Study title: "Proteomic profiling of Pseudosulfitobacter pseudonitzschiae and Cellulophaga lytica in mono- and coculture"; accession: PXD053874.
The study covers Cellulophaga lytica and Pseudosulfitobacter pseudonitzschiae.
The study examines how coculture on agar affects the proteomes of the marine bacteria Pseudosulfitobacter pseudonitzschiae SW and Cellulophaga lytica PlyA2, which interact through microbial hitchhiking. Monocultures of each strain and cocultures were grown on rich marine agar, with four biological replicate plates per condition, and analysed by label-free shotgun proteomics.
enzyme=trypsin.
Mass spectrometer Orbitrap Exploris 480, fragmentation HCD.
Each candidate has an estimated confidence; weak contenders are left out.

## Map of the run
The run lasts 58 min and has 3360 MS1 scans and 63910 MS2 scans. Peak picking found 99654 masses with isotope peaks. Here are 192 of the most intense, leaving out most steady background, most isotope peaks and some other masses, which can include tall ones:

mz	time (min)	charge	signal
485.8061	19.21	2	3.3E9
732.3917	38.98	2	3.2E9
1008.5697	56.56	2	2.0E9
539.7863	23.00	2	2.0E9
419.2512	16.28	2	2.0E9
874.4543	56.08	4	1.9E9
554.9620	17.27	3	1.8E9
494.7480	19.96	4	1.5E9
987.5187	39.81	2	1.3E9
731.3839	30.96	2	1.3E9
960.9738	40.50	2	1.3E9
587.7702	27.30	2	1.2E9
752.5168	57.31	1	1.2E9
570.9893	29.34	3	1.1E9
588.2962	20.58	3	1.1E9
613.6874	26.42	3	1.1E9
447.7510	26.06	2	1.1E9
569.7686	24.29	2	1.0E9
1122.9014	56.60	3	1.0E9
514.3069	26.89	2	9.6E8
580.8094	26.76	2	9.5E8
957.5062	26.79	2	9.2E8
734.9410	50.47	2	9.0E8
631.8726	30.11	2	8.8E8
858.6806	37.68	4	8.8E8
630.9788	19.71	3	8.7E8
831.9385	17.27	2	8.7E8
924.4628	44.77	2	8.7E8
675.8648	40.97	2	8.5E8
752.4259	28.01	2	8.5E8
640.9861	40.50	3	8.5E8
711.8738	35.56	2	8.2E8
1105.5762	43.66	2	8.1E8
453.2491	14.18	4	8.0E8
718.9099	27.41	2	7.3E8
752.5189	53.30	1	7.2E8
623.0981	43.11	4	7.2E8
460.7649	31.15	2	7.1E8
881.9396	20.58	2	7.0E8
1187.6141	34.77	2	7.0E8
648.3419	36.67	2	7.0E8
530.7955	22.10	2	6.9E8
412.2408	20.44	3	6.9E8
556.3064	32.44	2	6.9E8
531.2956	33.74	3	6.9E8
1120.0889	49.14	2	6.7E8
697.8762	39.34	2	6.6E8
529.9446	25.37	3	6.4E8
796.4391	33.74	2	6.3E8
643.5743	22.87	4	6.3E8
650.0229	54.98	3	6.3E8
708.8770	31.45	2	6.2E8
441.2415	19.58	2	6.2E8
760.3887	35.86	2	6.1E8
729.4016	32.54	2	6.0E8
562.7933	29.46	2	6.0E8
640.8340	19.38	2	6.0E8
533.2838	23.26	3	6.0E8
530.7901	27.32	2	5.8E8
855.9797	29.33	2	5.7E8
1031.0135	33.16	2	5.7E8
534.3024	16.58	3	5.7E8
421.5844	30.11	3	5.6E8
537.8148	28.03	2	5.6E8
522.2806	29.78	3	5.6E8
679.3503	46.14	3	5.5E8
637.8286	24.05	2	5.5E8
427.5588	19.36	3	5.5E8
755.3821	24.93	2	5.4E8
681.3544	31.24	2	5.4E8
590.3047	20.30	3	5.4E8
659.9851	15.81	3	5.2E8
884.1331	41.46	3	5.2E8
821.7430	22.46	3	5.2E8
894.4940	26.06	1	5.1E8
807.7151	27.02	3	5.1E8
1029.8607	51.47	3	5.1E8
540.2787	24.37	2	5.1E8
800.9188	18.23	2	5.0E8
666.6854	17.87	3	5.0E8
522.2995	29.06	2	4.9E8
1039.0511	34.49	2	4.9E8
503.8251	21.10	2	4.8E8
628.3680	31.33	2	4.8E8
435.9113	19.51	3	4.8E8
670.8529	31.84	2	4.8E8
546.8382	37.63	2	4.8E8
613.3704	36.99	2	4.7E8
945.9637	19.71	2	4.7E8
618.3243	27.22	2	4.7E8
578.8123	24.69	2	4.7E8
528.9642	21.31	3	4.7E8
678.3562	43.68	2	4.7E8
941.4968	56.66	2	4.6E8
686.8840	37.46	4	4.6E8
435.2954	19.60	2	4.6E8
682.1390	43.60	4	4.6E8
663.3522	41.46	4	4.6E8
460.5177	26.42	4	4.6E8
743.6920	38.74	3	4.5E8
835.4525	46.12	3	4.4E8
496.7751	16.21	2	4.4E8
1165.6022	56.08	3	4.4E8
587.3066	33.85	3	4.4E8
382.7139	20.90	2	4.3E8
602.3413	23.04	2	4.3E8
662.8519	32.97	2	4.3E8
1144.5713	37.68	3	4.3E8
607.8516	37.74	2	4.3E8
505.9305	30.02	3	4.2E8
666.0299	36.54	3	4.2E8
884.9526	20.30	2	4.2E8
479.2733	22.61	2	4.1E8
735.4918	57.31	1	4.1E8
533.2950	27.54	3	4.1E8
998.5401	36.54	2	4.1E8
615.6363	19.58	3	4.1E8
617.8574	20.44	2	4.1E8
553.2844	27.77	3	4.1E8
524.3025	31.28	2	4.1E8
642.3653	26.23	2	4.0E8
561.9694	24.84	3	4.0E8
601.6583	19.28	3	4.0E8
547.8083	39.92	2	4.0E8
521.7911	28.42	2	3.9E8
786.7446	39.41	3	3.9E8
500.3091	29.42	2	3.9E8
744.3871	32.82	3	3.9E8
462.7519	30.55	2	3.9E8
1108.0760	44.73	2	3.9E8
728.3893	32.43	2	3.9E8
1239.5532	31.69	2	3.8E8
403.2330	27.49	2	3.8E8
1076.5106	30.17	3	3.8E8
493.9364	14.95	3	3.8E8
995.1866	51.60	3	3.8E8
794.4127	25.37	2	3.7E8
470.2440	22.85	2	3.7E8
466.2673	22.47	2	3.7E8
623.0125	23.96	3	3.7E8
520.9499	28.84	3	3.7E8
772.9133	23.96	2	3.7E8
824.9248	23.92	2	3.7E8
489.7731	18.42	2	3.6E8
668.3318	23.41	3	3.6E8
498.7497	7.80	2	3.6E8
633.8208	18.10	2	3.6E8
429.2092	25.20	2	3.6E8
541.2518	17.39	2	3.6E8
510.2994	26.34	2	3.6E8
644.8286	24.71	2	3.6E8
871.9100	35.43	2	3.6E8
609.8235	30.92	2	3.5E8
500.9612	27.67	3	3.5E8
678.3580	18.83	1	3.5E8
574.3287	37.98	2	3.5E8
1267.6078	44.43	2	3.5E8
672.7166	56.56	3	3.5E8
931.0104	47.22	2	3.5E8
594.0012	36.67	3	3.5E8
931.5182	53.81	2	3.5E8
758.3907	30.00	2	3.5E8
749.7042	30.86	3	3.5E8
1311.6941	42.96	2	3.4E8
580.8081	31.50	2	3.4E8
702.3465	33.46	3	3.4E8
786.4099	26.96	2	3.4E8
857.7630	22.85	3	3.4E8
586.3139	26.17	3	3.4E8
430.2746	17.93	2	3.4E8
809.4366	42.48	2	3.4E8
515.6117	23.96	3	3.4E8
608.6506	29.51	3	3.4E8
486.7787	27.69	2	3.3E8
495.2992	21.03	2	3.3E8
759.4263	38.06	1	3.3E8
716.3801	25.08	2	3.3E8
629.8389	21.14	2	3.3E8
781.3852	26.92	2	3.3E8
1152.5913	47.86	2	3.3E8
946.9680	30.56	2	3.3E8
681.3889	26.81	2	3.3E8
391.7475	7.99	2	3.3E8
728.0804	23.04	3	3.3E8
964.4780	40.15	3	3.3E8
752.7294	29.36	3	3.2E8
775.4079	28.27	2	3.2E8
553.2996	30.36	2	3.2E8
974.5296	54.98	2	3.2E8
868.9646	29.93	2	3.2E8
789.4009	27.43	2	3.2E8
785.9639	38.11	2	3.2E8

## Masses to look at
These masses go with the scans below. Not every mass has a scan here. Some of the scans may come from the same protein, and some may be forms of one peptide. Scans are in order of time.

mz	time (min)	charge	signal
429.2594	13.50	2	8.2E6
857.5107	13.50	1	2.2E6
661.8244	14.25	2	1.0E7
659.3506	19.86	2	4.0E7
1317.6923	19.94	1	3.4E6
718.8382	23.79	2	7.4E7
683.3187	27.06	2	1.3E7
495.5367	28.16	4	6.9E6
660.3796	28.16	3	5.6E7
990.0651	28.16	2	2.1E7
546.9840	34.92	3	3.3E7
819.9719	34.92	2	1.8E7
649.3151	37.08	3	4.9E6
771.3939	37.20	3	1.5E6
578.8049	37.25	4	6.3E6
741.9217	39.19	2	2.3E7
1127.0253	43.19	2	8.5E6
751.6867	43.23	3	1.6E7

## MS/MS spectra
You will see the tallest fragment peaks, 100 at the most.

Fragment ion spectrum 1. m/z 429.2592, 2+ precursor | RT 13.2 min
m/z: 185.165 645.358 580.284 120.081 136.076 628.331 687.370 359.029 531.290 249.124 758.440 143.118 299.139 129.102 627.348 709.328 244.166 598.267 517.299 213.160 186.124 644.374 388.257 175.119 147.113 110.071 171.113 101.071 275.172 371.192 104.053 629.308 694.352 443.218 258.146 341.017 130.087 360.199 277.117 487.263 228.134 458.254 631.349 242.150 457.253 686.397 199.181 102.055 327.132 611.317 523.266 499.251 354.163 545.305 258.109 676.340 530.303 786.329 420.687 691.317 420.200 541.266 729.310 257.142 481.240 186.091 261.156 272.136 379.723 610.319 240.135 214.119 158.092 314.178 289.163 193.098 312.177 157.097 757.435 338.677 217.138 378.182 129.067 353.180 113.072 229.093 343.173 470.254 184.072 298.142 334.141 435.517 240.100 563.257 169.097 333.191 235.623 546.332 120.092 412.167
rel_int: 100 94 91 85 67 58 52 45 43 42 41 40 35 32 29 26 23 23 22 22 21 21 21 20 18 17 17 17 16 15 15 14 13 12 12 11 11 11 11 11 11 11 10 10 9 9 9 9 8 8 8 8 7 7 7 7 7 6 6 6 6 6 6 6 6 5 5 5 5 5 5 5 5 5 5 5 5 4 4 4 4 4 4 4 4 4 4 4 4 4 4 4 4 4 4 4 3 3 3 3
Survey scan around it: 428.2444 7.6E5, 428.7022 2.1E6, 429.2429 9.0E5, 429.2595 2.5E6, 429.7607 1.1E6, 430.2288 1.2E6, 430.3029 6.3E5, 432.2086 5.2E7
Candidate peptides:
1) VIQELQK: almost certain
Source protein: Polyribonucleotide nucleotidyltransferase (pnp, F0RB86)
Ions assigned:
* 185.17 = a2
* 645.36 = y5
* 628.33 = y5-NH3
* 758.44 = y6
* 129.10 = y1-H2O
* 627.35 = y5-H2O
* 517.30 = y4
* 213.16 = b2
* 388.26 = y3
* 147.11 = y1
* 101.07 = imm Q
* 275.17 = y2
* 371.19 = internal IQE
* 258.15 = y2-NH3
* 130.09 = y1-NH3
* 102.06 = imm E
* 499.25 = internal QELQ
* 379.72 = y6^2
* 314.18 = y5-H2O^2
* 353.18 = internal IQE-H2O
* 470.25 = b4
Apparently also in the isolation window: FEGYANR (2+, m/z 428.70): y1 175.12, b2 277.12, y2 289.16, b3 334.14, y3 360.20, y4 523.27, y5 580.28, y6 709.33

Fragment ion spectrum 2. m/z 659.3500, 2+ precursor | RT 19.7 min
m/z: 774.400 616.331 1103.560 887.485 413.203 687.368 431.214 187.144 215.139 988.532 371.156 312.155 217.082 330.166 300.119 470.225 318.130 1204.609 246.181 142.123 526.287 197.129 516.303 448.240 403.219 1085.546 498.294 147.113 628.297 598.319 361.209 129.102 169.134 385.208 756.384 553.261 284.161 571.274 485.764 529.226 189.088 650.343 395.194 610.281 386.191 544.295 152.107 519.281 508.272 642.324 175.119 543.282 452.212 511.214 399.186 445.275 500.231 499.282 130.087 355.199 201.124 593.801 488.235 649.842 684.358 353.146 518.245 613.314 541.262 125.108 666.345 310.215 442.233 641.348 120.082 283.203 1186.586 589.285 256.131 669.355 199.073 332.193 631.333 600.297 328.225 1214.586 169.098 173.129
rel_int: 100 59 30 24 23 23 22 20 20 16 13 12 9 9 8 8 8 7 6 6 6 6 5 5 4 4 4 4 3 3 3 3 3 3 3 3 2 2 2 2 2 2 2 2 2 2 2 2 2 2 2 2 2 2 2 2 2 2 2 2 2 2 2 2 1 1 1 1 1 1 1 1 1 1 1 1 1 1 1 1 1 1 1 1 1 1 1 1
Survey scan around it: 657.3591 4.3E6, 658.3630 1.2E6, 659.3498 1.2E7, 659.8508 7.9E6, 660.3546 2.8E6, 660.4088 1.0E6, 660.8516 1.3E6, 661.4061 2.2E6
Candidate peptides:
1) LTDTISAPASDVK: almost certain
Source protein: Polyribonucleotide nucleotidyltransferase (pnp, F0RB86)
Ions assigned:
* 774.40 = y8
* 616.33 = y6
* 1103.56 = y11
* 887.49 = y9
* 413.20 = b4-H2O
* 687.37 = y7
* 431.21 = b4
* 187.14 = a2
* 215.14 = b2
* 988.53 = y10
* 371.16 = internal PASD
* 312.16 = b3-H2O
* 217.08 = internal TD
* 330.17 = b3
* 300.12 = internal TDT-H2O
* 470.23 = internal PASDV
* 318.13 = internal TDT
* 1204.61 = y12
* 246.18 = y2
* 526.29 = b5-H2O
* 197.13 = b2-H2O
* 516.30 = a5
* 448.24 = y4
* 403.22 = a4
* 1085.55 = y11-H2O
* 147.11 = y1
* 598.32 = y6-H2O
* 361.21 = y3
* 129.10 = y1-H2O
* 756.38 = y8-H2O
* 485.76 = y10-H2O^2
* 189.09 = internal TD-CO
* 650.34 = prec-H2O^2
* 544.30 = b5
* 519.28 = y5
* 543.28 = y11-H2O^2
* 130.09 = y1-NH3
* 201.12 = internal IS
* 593.80 = y12-H2O^2
* 684.36 = b7-H2O
* 613.31 = b6-H2O
* 1186.59 = y12-H2O
* 256.13 = internal SAP
* 669.36 = y7-H2O
* 199.07 = internal TD-H2O
* 631.33 = b6
* 169.10 = internal AP
* 173.13 = internal IS-CO

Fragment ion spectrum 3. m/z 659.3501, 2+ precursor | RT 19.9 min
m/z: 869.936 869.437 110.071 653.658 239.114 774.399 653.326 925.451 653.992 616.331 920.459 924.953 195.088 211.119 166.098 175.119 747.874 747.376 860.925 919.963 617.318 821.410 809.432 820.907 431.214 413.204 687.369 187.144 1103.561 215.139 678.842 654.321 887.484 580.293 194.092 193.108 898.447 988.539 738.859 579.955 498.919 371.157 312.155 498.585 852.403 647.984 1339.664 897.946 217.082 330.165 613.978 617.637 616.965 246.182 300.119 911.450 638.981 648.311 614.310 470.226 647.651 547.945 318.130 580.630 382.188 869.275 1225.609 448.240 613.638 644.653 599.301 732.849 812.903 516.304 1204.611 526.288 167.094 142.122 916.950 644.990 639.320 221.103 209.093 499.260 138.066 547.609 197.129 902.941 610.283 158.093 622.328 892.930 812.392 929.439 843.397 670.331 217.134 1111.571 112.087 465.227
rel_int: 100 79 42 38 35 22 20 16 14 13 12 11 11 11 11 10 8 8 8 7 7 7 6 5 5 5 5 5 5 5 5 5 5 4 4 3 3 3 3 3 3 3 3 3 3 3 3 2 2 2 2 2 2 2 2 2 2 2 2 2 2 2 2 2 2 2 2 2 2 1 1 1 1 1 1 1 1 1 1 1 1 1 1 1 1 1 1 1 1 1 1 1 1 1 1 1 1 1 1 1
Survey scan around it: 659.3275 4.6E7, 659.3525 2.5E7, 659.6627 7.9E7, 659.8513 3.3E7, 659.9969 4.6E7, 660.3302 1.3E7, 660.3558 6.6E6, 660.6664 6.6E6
The same precursor as scan 2 and at about the same time. Recurring here: that scan's y4, y6, y7, y8, y9, y10, y11 and y12.
Candidate peptides:
1) LTDTISAPASDVK: highly likely
Source protein: Polyribonucleotide nucleotidyltransferase (pnp, F0RB86)
Ions assigned:
* 774.40 = y8
* 616.33 = y6
* 431.21 = b4
* 413.20 = b4-H2O
* 687.37 = y7
* 187.14 = a2
* 1103.56 = y11
* 215.14 = b2
* 887.48 = y9
* 988.54 = y10
* 312.16 = b3-H2O
* 330.17 = b3
* 246.18 = y2
* 448.24 = y4
* 599.30 = y6-NH3
* 1204.61 = y12
* 526.29 = b5-H2O
* 197.13 = b2-H2O

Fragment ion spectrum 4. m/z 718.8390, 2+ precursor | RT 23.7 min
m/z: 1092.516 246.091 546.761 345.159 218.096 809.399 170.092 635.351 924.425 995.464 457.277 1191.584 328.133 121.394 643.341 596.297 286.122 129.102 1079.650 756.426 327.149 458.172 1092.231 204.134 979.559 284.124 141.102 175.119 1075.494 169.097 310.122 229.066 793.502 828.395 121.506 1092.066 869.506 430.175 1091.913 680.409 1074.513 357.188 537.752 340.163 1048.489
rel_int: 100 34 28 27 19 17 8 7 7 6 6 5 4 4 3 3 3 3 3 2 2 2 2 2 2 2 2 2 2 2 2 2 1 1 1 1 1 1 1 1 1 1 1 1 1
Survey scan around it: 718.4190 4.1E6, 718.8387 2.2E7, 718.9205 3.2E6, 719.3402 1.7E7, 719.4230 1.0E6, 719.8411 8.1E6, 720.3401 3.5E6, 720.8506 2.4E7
Candidate peptides:
1) NMVPADC[+71.0371]PYTVR: highly likely
Source protein: Polyribonucleotide nucleotidyltransferase (pnp, F0RB86)
Ions assigned:
* 1092.52 = y9
* 246.09 = b2
* 546.76 = y9^2
* 345.16 = b3
* 218.10 = a2
* 809.40 = y6
* 635.35 = y5
* 924.43 = y7
* 995.46 = y8
* 1191.58 = y10
* 328.13 = b3-NH3
* 596.30 = y10^2
* 327.15 = b3-H2O
* 458.17 = internal PADC[+71.0371]
* 284.12 = internal PAD
* 141.10 = internal PA-CO
* 175.12 = y1
* 1075.49 = y9-NH3
* 169.10 = internal PA
* 229.07 = b2-NH3
* 1074.51 = y9-H2O
* 537.75 = y9-H2O^2

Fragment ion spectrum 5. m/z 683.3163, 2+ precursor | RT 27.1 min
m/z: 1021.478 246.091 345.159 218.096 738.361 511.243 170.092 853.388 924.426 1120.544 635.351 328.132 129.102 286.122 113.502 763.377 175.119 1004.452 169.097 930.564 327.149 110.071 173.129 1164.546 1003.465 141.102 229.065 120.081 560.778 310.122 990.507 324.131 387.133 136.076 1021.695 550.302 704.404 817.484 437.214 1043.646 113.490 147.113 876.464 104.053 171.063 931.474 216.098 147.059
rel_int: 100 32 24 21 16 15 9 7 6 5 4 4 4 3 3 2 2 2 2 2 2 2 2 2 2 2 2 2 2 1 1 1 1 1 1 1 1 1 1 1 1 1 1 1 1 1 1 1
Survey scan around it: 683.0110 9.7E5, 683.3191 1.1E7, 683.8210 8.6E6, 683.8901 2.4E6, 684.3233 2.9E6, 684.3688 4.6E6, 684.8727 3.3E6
Against scan 4, the neutral mass is about 71.05 Da lighter. Recurring here: that scan's b2, b3, y1 and y5. Moved by the same mass, divided by the ion's charge: that scan's y6 to 738.36, y7 to 853.39, y8 to 924.43, y9 to 1021.48, y9^2 to 511.24.
Candidate peptides:
1) NMVPADCPYTVR: highly likely
Source protein: Polyribonucleotide nucleotidyltransferase (pnp, F0RB86)
Ions assigned:
* 1021.48 = y9
* 246.09 = b2
* 345.16 = b3
* 218.10 = a2
* 738.36 = y6
* 511.24 = y9^2
* 853.39 = y7
* 924.43 = y8
* 1120.54 = y10
* 635.35 = y5
* 328.13 = b3-NH3
* 175.12 = y1
* 1004.45 = y9-NH3
* 169.10 = internal PA
* 327.15 = b3-H2O
* 1003.47 = y9-H2O
* 141.10 = internal PA-CO
* 229.07 = b2-NH3
* 560.78 = y10^2
* 387.13 = internal PADC
* 136.08 = imm Y
* 104.05 = imm M

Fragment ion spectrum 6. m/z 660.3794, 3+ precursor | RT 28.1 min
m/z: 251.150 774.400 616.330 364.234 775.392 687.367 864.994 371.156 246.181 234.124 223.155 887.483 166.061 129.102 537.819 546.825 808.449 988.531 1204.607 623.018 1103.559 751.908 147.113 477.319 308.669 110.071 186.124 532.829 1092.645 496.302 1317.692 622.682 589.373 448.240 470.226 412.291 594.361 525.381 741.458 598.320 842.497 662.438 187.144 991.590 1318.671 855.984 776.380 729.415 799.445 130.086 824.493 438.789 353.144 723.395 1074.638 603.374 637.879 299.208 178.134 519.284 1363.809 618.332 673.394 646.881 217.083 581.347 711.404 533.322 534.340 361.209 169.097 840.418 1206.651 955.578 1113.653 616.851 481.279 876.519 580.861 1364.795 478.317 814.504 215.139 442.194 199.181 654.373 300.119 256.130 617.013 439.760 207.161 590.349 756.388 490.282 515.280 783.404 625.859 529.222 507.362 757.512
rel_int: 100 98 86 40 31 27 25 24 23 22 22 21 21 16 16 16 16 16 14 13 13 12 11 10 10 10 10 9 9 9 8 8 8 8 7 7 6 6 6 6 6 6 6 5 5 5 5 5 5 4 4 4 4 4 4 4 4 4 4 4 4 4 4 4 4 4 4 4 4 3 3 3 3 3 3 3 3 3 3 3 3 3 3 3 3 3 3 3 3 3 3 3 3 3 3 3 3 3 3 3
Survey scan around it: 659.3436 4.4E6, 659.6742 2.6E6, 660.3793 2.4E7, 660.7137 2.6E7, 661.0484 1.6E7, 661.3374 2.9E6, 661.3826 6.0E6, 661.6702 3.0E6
Compared with scan 3, this peptide measures about 661.43 Da heavier. Recurring here: that scan's y4, y6, y7, y8, y9, y10, y11 and y12. Moved by the same mass: that scan's b3 to 991.59 (b9 here), b4 to 1092.65 (b10 here).
Candidate peptides:
1) LHILGKLTDTISAPASDVK: almost certain
Source protein: Polyribonucleotide nucleotidyltransferase (pnp, F0RB86)
Ions assigned:
* 251.15 = b2
* 774.40 = y8
* 616.33 = y6
* 364.23 = b3
* 687.37 = y7
* 864.99 = y17^2
* 371.16 = internal PASD
* 246.18 = y2
* 223.16 = a2
* 887.48 = y9
* 129.10 = y1-H2O
* 537.82 = b10-H2O^2
* 546.83 = b10^2
* 808.45 = y16^2
* 988.53 = y10
* 1204.61 = y12
* 623.02 = y18^3 isotope
* 1103.56 = y11
* 751.91 = y15^2
* 147.11 = y1
* 477.32 = b4
* 308.67 = y6^2
* 110.07 = imm H
* 186.12 = internal GK
* 1092.65 = b10
* 496.30 = b9^2
* 1317.69 = y13
* 622.68 = y18^3
* 448.24 = y4
* 470.23 = internal PASDV
* 412.29 = internal ILGK
* 594.36 = b11-H2O^2
* 598.32 = y6-H2O
* 662.44 = b6
* 187.14 = internal LT-CO
* 991.59 = b9
* 855.98 = y17-H2O^2
* 799.45 = y16-H2O^2
* 130.09 = y1-NH3
* 438.79 = b8^2
* 723.40 = y14^2
* 1074.64 = b10-H2O
* 603.37 = b11^2
* 637.88 = b12-H2O^2
* 299.21 = internal LGK
* 1363.81 = b13
* 673.39 = b13-H2O^2
* 646.88 = b12^2
* 217.08 = internal TD
* 534.34 = b5
* 361.21 = y3
* 169.10 = internal AP
* 215.14 = internal LT
* 654.37 = prec-H2O^3
* 256.13 = internal SAP
* 756.39 = y8-H2O
* 757.51 = b7-H2O

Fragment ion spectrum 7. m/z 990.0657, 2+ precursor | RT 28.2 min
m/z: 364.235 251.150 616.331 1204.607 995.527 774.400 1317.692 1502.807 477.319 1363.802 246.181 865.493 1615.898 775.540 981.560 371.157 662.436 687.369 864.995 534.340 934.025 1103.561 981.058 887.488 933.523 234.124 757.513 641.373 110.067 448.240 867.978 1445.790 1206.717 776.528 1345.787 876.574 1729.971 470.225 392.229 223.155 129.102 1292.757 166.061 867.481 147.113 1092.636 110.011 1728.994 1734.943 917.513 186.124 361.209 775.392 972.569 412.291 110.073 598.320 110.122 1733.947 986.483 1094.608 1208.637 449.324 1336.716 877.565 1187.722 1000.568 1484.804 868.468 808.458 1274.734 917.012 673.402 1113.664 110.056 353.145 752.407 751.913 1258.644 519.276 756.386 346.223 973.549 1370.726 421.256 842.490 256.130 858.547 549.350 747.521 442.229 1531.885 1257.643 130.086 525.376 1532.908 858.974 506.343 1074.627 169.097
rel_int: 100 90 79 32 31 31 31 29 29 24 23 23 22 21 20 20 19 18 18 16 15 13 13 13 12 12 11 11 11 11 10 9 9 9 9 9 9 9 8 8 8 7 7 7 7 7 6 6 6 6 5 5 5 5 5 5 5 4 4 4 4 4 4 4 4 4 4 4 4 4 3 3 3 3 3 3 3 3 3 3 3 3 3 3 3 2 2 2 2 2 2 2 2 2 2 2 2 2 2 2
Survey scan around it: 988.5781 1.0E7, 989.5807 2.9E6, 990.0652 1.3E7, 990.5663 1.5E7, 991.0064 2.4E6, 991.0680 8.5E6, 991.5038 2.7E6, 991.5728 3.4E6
Same neutral mass as scan 6, at another charge and at about the same time. The peaks in common include scan 6's y8, y9, y11, y12, y13, y15^2, y16^2 and y17^2.
Candidate peptides:
1) LHILGKLTDTISAPASDVK: almost certain
Source protein: Polyribonucleotide nucleotidyltransferase (pnp, F0RB86)
Ions assigned:
* 364.24 = b3
* 251.15 = b2
* 616.33 = y6
* 1204.61 = y12
* 774.40 = y8
* 1317.69 = y13
* 1502.81 = y15
* 477.32 = b4
* 1363.80 = b13
* 246.18 = y2
* 865.49 = y17^2 isotope
* 1615.90 = y16
* 981.56 = prec-NH3^2
* 371.16 = internal PASD
* 662.44 = b6
* 687.37 = y7
* 865.00 = y17^2
* 534.34 = b5
* 934.03 = y18^2 isotope
* 1103.56 = y11
* 981.06 = prec-H2O^2
* 887.49 = y9
* 933.52 = y18^2
* 757.51 = b7-H2O
* 448.24 = y4
* 867.98 = b17^2 isotope
* 1445.79 = y14
* 1345.79 = b13-H2O
* 876.57 = b8
* 470.23 = internal PASDV
* 223.16 = a2
* 129.10 = y1-H2O
* 1292.76 = b12
* 867.48 = b17^2
* 147.11 = y1
* 1092.64 = b10
* 1734.94 = b17 isotope
* 917.51 = b18^2 isotope
* 186.12 = internal GK
* 361.21 = y3
* 412.29 = internal ILGK
* 110.07 = imm H
* 598.32 = y6-H2O
* 1733.95 = b17
* 449.32 = a4
* 1187.72 = b11-H2O
* 1484.80 = y15-H2O
* 808.46 = y16^2
* 917.01 = b18^2
* 673.40 = b13-H2O^2
* 751.91 = y15^2
* 519.28 = y5
* 756.39 = y8-H2O
* 346.22 = b3-H2O
* 421.26 = internal HILG
* 256.13 = internal SAP
* 1531.89 = b15
* 130.09 = y1-NH3
* 506.34 = a5
* 1074.63 = b10-H2O
* 169.10 = internal AP
Apparently also in the isolation window: VSEESLQNVPAADPANALR (2+, m/z 991.01): y6 641.37, b9 986.48, y10 995.53, y12 1208.64

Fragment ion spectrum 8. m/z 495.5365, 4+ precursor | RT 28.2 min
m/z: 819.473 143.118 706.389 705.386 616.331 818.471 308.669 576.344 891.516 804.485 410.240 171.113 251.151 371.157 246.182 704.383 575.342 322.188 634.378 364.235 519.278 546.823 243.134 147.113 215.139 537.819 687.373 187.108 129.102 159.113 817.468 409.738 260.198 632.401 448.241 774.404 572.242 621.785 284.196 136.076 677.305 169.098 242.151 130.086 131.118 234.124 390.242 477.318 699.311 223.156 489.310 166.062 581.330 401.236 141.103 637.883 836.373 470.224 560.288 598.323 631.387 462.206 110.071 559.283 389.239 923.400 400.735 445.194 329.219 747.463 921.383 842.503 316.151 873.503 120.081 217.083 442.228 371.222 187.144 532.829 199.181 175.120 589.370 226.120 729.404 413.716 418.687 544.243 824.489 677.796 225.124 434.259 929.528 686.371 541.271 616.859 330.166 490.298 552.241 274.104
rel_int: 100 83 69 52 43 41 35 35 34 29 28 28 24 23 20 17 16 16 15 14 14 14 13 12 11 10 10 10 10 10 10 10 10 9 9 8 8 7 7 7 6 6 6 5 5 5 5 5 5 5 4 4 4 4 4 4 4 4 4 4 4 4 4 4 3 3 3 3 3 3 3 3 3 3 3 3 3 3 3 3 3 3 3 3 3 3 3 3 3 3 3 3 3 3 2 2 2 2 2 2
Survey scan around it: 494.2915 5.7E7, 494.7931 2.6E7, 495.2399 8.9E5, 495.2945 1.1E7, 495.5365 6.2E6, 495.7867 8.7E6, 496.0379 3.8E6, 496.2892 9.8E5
The same neutral mass as scan 7, in a different charge state and at about the same time. Recurring here: that scan's b4, y1, y2, y4, y5, y6, y7 and y8.
Candidate peptides:
1) LHILGKLTDTISAPASDVK: almost certain
Source protein: Polyribonucleotide nucleotidyltransferase (pnp, F0RB86)
Ions assigned:
* 616.33 = y6
* 308.67 = y6^2
* 251.15 = b2
* 371.16 = internal PASD
* 246.18 = y2
* 364.24 = b3
* 519.28 = y5
* 546.82 = b10^2
* 147.11 = y1
* 537.82 = b10-H2O^2
* 687.37 = y7
* 129.10 = y1-H2O
* 448.24 = y4
* 774.40 = y8
* 130.09 = y1-NH3
* 477.32 = b4
* 223.16 = a2
* 637.88 = b12-H2O^2
* 470.22 = internal PASDV
* 598.32 = y6-H2O
* 110.07 = imm H
* 330.17 = internal LTD
* 274.10 = internal ASD
Apparently also in the isolation window: GIIESVELK (2+, m/z 494.29): b2 171.11, y2 260.20, b3 284.20, y3 389.24, y5 575.34, y6 704.38, y7 817.47

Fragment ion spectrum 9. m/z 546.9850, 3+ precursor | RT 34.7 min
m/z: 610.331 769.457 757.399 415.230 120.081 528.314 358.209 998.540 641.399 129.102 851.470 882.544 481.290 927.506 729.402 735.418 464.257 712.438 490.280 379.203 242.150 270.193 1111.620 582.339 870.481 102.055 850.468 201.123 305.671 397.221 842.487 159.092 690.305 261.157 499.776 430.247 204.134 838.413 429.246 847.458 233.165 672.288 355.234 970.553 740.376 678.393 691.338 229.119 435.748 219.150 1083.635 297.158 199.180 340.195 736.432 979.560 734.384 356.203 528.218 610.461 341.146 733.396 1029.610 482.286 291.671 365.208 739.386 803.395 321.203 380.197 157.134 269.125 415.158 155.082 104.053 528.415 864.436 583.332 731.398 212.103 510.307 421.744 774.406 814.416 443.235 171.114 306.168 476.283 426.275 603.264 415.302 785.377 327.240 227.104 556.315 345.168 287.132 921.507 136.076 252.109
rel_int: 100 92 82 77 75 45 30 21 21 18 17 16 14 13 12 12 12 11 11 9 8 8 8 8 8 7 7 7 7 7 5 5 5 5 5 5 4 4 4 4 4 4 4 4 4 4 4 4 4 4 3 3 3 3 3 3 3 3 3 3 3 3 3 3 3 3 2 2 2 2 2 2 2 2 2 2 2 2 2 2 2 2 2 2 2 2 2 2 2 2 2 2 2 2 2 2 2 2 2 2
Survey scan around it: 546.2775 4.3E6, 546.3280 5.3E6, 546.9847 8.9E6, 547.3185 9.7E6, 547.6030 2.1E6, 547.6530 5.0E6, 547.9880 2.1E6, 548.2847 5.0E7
Candidate peptides:
1) RIPNEFIGALIGPGGK: almost certain
Source protein: Polyribonucleotide nucleotidyltransferase (pnp, F0RB86)
Ions assigned:
* 610.33 = b5
* 769.46 = y9
* 757.40 = b6
* 415.23 = y5
* 120.08 = imm F
* 528.31 = y6
* 358.21 = y4
* 998.54 = b9
* 641.40 = y7
* 129.10 = y1-H2O
* 882.54 = y10
* 481.29 = b4
* 927.51 = b8
* 729.40 = a6
* 464.26 = b8^2
* 712.44 = y8
* 379.20 = b6^2
* 242.15 = internal IGA
* 270.19 = b2
* 1111.62 = b10
* 582.34 = a5
* 870.48 = b7
* 102.06 = imm E
* 305.67 = b5^2
* 842.49 = a7
* 261.16 = y3
* 499.78 = b9^2
* 204.13 = y2
* 355.23 = internal IGAL
* 970.55 = a9
* 740.38 = b6-NH3
* 435.75 = b7^2
* 1083.64 = a10
* 297.16 = b5-NH3^2
* 341.15 = internal PNE
* 1029.61 = y11
* 739.39 = b6-H2O
* 321.20 = y7^2
* 269.13 = internal GPGG
* 155.08 = internal GP
* 212.10 = internal PN
* 171.11 = internal IG
* 556.32 = b10^2

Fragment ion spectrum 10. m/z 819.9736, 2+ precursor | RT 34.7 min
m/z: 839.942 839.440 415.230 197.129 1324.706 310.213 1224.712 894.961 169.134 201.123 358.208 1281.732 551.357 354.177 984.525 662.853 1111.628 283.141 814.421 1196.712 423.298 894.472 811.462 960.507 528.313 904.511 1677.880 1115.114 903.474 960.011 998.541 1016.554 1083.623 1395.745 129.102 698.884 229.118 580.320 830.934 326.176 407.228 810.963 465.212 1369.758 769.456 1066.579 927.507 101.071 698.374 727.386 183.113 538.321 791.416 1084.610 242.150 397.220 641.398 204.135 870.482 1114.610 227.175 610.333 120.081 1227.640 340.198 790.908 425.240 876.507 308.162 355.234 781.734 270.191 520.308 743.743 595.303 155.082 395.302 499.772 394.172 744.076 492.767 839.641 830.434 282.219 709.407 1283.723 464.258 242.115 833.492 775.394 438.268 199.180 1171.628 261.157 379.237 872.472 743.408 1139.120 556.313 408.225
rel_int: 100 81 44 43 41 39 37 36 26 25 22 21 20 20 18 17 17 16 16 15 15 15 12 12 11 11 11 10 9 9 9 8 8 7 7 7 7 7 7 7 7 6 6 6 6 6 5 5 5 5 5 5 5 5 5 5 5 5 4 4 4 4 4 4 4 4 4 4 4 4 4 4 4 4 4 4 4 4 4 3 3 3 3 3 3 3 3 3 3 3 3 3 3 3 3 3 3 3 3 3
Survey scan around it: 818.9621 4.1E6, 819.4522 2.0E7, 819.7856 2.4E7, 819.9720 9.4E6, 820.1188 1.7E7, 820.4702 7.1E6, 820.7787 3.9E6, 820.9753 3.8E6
Same neutral mass as scan 9, at another charge and at about the same time. Recurring here: that scan's b10^2, y2, y3, y4, y5, y6, y7 and y9.
Candidate peptides:
1) RIPNEFIGALIGPGGK: almost certain
Source protein: Polyribonucleotide nucleotidyltransferase (pnp, F0RB86)
Ions assigned:
* 415.23 = y5
* 1224.71 = b11
* 358.21 = y4
* 1281.73 = b12
* 1111.63 = b10
* 1196.71 = a11
* 811.46 = prec-NH3^2
* 528.31 = y6
* 998.54 = b9
* 129.10 = y1-H2O
* 810.96 = prec-H2O^2
* 1369.76 = y14
* 769.46 = y9
* 927.51 = b8
* 242.15 = internal IGA
* 641.40 = y7
* 204.14 = y2
* 870.48 = b7
* 610.33 = b5
* 120.08 = imm F
* 340.20 = y4-H2O
* 355.23 = internal IGAL
* 270.19 = b2
* 499.77 = b9^2
* 709.41 = b14-H2O^2
* 464.26 = b8^2
* 261.16 = y3
* 556.31 = b10^2

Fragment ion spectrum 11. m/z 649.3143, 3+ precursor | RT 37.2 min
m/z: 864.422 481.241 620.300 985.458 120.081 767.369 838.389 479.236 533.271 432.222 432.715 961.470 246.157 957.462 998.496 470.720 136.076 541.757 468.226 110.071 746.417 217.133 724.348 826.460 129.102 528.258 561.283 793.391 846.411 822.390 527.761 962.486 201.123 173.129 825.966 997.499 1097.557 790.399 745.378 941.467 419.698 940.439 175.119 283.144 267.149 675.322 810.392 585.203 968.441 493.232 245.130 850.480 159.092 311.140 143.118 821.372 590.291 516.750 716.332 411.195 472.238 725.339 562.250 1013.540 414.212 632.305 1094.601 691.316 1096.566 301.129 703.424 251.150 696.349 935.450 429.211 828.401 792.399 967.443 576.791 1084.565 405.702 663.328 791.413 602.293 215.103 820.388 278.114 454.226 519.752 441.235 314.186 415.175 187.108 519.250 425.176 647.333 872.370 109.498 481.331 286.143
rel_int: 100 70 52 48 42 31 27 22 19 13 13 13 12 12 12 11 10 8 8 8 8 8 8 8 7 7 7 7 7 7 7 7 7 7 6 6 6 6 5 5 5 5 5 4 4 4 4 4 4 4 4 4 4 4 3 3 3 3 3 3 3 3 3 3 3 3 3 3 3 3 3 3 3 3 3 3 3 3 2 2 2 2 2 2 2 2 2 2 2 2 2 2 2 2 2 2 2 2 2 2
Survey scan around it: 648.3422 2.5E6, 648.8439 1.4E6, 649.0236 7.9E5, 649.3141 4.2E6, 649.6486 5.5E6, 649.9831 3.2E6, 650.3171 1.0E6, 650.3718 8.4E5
Candidate peptides:
1) FYLHYNFPPFSTGEAR: almost certain
Source protein: Polyribonucleotide nucleotidyltransferase (pnp, F0RB86)
Ions assigned:
* 864.42 = y8
* 481.24 = y9^2
* 620.30 = y6
* 985.46 = b7
* 120.08 = imm F
* 767.37 = y7
* 838.39 = b6
* 533.27 = y5
* 432.22 = y4
* 432.72 = y8^2
* 961.47 = y9
* 246.16 = y2
* 957.46 = a7
* 136.08 = imm Y
* 541.76 = b8^2
* 110.07 = imm H
* 217.13 = internal FP-CO
* 724.35 = b5
* 528.26 = internal LHYN
* 561.28 = b4
* 846.41 = y8-H2O
* 419.70 = b6^2
* 175.12 = y1
* 283.14 = a2
* 810.39 = a6
* 968.44 = b7-NH3
* 493.23 = b7^2
* 245.13 = internal FP
* 311.14 = b2
* 590.29 = b9^2
* 472.24 = y9-H2O^2
* 414.21 = y4-H2O
* 301.13 = internal HY
* 251.15 = internal LH
* 696.35 = a5
* 429.21 = internal PPFS
* 967.44 = b7-H2O
* 602.29 = y6-H2O
* 278.11 = internal YN
* 415.18 = internal HYN

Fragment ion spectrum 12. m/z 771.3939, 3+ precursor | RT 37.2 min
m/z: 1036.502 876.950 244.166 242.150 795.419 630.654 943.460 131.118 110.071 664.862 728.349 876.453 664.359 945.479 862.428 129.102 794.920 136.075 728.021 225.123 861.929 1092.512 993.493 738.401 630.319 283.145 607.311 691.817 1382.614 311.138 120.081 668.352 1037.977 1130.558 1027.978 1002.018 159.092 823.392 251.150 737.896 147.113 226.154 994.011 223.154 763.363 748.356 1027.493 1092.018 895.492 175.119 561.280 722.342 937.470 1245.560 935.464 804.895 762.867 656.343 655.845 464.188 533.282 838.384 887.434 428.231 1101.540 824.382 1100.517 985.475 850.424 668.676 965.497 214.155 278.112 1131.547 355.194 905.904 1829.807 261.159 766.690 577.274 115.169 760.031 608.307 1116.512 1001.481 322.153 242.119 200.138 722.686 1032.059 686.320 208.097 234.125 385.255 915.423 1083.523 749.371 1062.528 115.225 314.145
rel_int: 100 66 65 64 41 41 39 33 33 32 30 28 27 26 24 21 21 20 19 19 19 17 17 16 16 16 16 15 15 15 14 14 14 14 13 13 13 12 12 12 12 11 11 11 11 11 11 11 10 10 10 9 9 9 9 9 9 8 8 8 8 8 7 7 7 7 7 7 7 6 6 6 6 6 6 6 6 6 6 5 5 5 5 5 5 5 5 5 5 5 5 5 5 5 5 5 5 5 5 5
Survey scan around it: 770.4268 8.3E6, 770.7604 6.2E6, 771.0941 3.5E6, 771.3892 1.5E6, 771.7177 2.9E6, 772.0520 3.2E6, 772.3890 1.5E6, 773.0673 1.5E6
Compared with scan 11, this peptide measures about 366.24 Da heavier. Shared peaks include scan 11's b2, b4, b6, b7 and y1. Shifted by that mass, divided by the ion's charge: scan 11's y9^2 to 664.36 (y12^2 here).
Candidate peptides:
1) FYLHYNFPPFSTGEARPLR: highly likely
Source protein: Polyribonucleotide nucleotidyltransferase (pnp, F0RB86)
Ions assigned:
* 110.07 = imm H
* 664.86 = y12^2 isotope
* 876.45 = y15^2
* 664.36 = y12^2
* 794.92 = y14^2
* 136.08 = imm Y
* 738.40 = y13^2 isotope
* 630.32 = y16^3
* 283.15 = a2
* 607.31 = y11-NH3^2
* 311.14 = b2
* 120.08 = imm F
* 737.90 = y13^2
* 175.12 = y1
* 561.28 = b4
* 656.34 = y12-NH3^2 isotope
* 655.85 = y12-NH3^2
* 838.38 = b6
* 985.48 = b7
* 385.26 = y3

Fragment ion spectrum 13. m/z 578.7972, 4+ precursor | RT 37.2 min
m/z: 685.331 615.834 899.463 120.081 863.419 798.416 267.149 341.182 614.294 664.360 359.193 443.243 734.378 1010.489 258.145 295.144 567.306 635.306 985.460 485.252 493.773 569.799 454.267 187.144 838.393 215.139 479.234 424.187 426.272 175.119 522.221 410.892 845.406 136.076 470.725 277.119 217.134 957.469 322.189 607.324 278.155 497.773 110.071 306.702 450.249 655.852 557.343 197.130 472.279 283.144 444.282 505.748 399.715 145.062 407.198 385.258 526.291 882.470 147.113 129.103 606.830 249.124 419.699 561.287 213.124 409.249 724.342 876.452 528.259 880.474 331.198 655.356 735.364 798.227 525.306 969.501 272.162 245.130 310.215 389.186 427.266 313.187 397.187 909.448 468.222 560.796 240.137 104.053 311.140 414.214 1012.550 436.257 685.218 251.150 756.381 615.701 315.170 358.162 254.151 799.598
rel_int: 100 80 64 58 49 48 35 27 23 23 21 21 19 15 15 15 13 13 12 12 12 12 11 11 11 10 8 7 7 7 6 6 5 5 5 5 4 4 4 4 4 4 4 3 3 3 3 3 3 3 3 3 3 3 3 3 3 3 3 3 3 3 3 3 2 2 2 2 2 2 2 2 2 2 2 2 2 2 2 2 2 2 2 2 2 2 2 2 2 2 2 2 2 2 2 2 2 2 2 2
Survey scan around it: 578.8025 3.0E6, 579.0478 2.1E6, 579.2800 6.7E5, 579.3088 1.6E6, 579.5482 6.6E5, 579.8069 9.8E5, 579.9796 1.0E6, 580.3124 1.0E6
The same neutral mass as scan 12, at another charge and at about the same time. Recurring here: that scan's b2, b4, b6, b7, y1, y3, y12^2 and y15^2.
Candidate peptides:
1) FYLHYNFPPFSTGEARPLR: almost certain
Source protein: Polyribonucleotide nucleotidyltransferase (pnp, F0RB86)
Ions assigned:
* 615.83 = y11^2
* 120.08 = imm F
* 664.36 = y12^2
* 443.24 = y12^3
* 567.31 = y10^2
* 985.46 = b7
* 485.25 = y9-NH3^2
* 493.77 = y9^2
* 838.39 = b6
* 175.12 = y1
* 410.89 = y11^3
* 136.08 = imm Y
* 957.47 = a7
* 607.32 = y11-NH3^2
* 110.07 = imm H
* 306.70 = y5^2
* 450.25 = y8^2
* 655.85 = y12-NH3^2
* 283.14 = a2
* 385.26 = y3
* 882.47 = y8-NH3
* 606.83 = y11-H2O^2
* 419.70 = b6^2
* 561.29 = b4
* 724.34 = b5
* 876.45 = y15^2
* 528.26 = internal LHYN
* 655.36 = y12-H2O^2
* 969.50 = y9-NH3
* 311.14 = b2
* 414.21 = internal YLH

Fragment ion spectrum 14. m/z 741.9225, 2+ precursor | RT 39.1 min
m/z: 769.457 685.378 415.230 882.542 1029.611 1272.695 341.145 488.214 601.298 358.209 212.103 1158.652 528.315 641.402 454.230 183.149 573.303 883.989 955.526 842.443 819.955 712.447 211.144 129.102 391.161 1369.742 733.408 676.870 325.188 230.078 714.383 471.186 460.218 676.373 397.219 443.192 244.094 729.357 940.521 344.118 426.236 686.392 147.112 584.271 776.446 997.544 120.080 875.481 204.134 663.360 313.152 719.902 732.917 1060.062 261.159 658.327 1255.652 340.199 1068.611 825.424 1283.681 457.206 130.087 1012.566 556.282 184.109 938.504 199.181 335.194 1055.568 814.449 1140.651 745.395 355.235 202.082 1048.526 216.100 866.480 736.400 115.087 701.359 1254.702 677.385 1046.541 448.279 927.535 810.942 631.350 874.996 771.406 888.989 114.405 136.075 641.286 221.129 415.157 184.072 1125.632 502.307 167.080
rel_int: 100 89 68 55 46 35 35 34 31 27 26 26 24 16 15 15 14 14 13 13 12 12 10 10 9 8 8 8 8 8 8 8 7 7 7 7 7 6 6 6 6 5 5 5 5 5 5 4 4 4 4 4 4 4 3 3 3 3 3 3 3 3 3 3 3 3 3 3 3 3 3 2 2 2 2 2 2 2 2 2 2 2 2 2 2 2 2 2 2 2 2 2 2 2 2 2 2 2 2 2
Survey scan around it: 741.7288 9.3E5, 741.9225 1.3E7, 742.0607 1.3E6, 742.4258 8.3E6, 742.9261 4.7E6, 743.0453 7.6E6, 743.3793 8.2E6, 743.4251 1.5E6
Relative to scan 10, this peptide measures about 156.10 Da lighter. Recurring here: that scan's y2, y3, y4, y5, y6, y7, y9 and y14. Shifted by that mass: that scan's b5 to 454.23 (b4 here), b7 to 714.38 (b6 here), b8 to 771.41 (b7 here), b9 to 842.44 (b8 here), b10 to 955.53 (b9 here).
Candidate peptides:
1) IPNEFIGALIGPGGK: almost certain
Source protein: Polyribonucleotide nucleotidyltransferase (pnp, F0RB86)
Ions assigned:
* 769.46 = y9
* 685.38 = y14^2
* 415.23 = y5
* 882.54 = y10
* 1029.61 = y11
* 1272.70 = y13
* 341.15 = internal PNE
* 488.21 = internal PNEF
* 601.30 = b5
* 358.21 = y4
* 212.10 = internal PN
* 1158.65 = y12
* 528.32 = y6
* 641.40 = y7
* 454.23 = b4
* 183.15 = a2
* 573.30 = a5
* 955.53 = b9
* 842.44 = b8
* 211.14 = b2
* 129.10 = y1-H2O
* 391.16 = internal NEF
* 1369.74 = y14
* 733.41 = prec-NH3^2
* 676.87 = y14-NH3^2
* 325.19 = b3
* 714.38 = b6
* 676.37 = y14-H2O^2
* 244.09 = internal NE
* 426.24 = a4
* 686.39 = a6
* 147.11 = y1
* 584.27 = b5-NH3
* 120.08 = imm F
* 204.13 = y2
* 732.92 = prec-H2O^2
* 261.16 = y3
* 340.20 = y4-H2O
* 1068.61 = b10
* 130.09 = y1-NH3
* 184.11 = internal PN-CO
* 938.50 = b9-NH3
* 814.45 = a8
* 1140.65 = y12-H2O
* 355.24 = internal IGAL
* 216.10 = internal NE-CO
* 927.54 = a9
* 771.41 = b7
* 1125.63 = b11

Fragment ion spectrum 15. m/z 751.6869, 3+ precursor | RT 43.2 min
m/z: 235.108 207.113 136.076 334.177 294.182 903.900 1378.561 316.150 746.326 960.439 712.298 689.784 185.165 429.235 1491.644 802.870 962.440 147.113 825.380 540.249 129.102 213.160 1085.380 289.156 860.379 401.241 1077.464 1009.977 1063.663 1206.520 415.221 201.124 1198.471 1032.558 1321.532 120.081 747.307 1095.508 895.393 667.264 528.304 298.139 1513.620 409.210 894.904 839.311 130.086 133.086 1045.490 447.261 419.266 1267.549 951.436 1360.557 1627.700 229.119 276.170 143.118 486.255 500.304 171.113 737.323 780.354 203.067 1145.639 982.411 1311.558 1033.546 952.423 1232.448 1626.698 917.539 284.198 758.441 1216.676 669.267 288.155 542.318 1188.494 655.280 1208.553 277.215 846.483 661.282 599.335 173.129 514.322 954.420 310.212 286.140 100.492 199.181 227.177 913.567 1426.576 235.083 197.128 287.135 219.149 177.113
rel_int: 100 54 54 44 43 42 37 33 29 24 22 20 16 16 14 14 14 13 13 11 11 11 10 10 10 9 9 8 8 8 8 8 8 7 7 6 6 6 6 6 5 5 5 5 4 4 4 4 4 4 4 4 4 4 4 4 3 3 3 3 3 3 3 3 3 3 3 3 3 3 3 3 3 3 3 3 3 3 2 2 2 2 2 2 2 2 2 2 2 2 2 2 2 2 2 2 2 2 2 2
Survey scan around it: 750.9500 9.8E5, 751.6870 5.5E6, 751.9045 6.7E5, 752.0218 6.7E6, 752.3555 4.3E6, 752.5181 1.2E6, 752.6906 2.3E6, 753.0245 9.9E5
Candidate peptides:
1) YAVLSDILGDEDHLGDMDFK: almost certain
Source protein: Polyribonucleotide nucleotidyltransferase (pnp, F0RB86)
Ions assigned:
* 235.11 = b2
* 207.11 = a2
* 136.08 = imm Y
* 334.18 = b3
* 294.18 = y2
* 903.90 = y16^2
* 1378.56 = y12
* 316.15 = internal LSD
* 746.33 = y13^2
* 960.44 = y17^2
* 712.30 = y6
* 689.78 = y12^2
* 185.17 = internal VL-CO
* 429.24 = internal LSDI
* 1491.64 = y13
* 802.87 = y14^2
* 962.44 = y8
* 147.11 = y1
* 825.38 = y7
* 540.25 = y4
* 129.10 = y1-H2O
* 213.16 = internal VL
* 860.38 = y15^2
* 1077.46 = y9
* 1009.98 = y18^2
* 1206.52 = y10
* 415.22 = internal VLSD
* 201.12 = internal LS
* 1321.53 = y11
* 120.08 = imm F
* 895.39 = y16-NH3^2
* 298.14 = internal LSD-H2O
* 409.21 = y3
* 130.09 = y1-NH3
* 1045.49 = y19^2
* 447.26 = b4
* 419.27 = a4
* 951.44 = y17-H2O^2
* 1360.56 = y12-H2O
* 229.12 = internal DI
* 276.17 = y2-H2O
* 143.12 = internal AV-CO
* 171.11 = internal AV
* 737.32 = y13-H2O^2
* 203.07 = internal SD
* 284.20 = internal AVL
* 1188.49 = y10-H2O
* 655.28 = y5
* 173.13 = internal LS-CO
* 286.14 = internal LGD
* 199.18 = internal IL-CO
* 227.18 = internal IL

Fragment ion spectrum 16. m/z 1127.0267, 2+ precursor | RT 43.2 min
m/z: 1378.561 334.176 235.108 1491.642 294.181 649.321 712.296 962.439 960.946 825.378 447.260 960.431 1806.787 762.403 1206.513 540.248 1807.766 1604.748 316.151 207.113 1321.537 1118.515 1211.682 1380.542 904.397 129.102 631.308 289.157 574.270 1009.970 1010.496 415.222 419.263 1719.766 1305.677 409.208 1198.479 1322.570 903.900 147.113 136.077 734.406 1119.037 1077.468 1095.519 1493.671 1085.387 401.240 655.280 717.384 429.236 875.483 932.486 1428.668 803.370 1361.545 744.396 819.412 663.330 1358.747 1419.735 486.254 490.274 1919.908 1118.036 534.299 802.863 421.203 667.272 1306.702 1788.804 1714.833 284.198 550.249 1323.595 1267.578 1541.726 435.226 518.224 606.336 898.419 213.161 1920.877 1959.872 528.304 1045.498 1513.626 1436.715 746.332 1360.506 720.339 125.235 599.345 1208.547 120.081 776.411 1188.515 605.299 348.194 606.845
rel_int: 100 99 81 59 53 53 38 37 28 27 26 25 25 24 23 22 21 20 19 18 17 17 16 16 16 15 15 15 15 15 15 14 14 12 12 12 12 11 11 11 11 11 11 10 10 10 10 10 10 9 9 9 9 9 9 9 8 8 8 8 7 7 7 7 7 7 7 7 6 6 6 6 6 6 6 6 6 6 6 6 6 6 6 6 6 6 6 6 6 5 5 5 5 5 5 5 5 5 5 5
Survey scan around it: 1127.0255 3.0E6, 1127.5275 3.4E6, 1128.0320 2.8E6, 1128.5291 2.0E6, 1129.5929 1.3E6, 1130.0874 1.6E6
Same neutral mass as scan 15, in a different charge state and at about the same time. Shared peaks include scan 15's y12, y13, y13^2, y14^2, y16^2, y17^2, y18^2 and y19^2.
Candidate peptides:
1) YAVLSDILGDEDHLGDMDFK: almost certain
Source protein: Polyribonucleotide nucleotidyltransferase (pnp, F0RB86)
Ions assigned:
* 1378.56 = y12
* 334.18 = b3
* 235.11 = b2
* 1491.64 = y13
* 294.18 = y2
* 649.32 = b6
* 712.30 = y6
* 962.44 = y8
* 825.38 = y7
* 447.26 = b4
* 960.43 = y17^2
* 1806.79 = y16
* 762.40 = b7
* 1206.51 = y10
* 540.25 = y4
* 1604.75 = y14
* 316.15 = internal LSD
* 207.11 = a2
* 1321.54 = y11
* 1118.52 = prec-NH3^2
* 904.40 = y16^2 isotope
* 129.10 = y1-H2O
* 631.31 = b6-H2O
* 1009.97 = y18^2
* 415.22 = internal VLSD
* 419.26 = a4
* 1719.77 = y15
* 409.21 = y3
* 903.90 = y16^2
* 147.11 = y1
* 136.08 = imm Y
* 734.41 = a7
* 1077.47 = y9
* 655.28 = y5
* 429.24 = internal LSDI
* 875.48 = b8
* 1428.67 = b13
* 803.37 = y14^2 isotope
* 1361.55 = y12-NH3
* 744.40 = b7-H2O
* 1118.04 = prec-H2O^2
* 534.30 = b5
* 802.86 = y14^2
* 284.20 = internal AVL
* 1541.73 = b14
* 213.16 = internal VL
* 1959.87 = b18
* 1045.50 = y19^2
* 746.33 = y13^2
* 120.08 = imm F
* 1188.52 = y10-H2O

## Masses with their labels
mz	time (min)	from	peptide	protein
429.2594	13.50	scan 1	VIQELQK	pnp
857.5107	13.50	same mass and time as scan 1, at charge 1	VIQELQK	pnp
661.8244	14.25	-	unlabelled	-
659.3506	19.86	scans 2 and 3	LTDTISAPASDVK	pnp
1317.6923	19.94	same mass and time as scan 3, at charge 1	LTDTISAPASDVK	pnp
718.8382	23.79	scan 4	NMVPADC[+71.0371]PYTVR	pnp
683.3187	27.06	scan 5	NMVPADCPYTVR	pnp
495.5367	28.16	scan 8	LHILGKLTDTISAPASDVK	pnp
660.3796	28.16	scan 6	LHILGKLTDTISAPASDVK	pnp
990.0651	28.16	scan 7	LHILGKLTDTISAPASDVK	pnp
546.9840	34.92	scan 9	RIPNEFIGALIGPGGK	pnp
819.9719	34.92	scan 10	RIPNEFIGALIGPGGK	pnp
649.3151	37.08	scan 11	FYLHYNFPPFSTGEAR	pnp
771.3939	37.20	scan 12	FYLHYNFPPFSTGEARPLR	pnp
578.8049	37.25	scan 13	FYLHYNFPPFSTGEARPLR	pnp
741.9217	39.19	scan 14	IPNEFIGALIGPGGK	pnp
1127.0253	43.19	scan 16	YAVLSDILGDEDHLGDMDFK	pnp
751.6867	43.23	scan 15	YAVLSDILGDEDHLGDMDFK	pnp

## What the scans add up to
- Scans 1, 2, 3, 4, 5, 6, 7, 8, 9, 10, 11, 12, 13, 14, 15 and 16: 9 peptides of Polyribonucleotide nucleotidyltransferase (pnp, F0RB86). These scans cover residues 379-397, 416-427, 478-497, 534-552 and 562-584 of its 747 residues.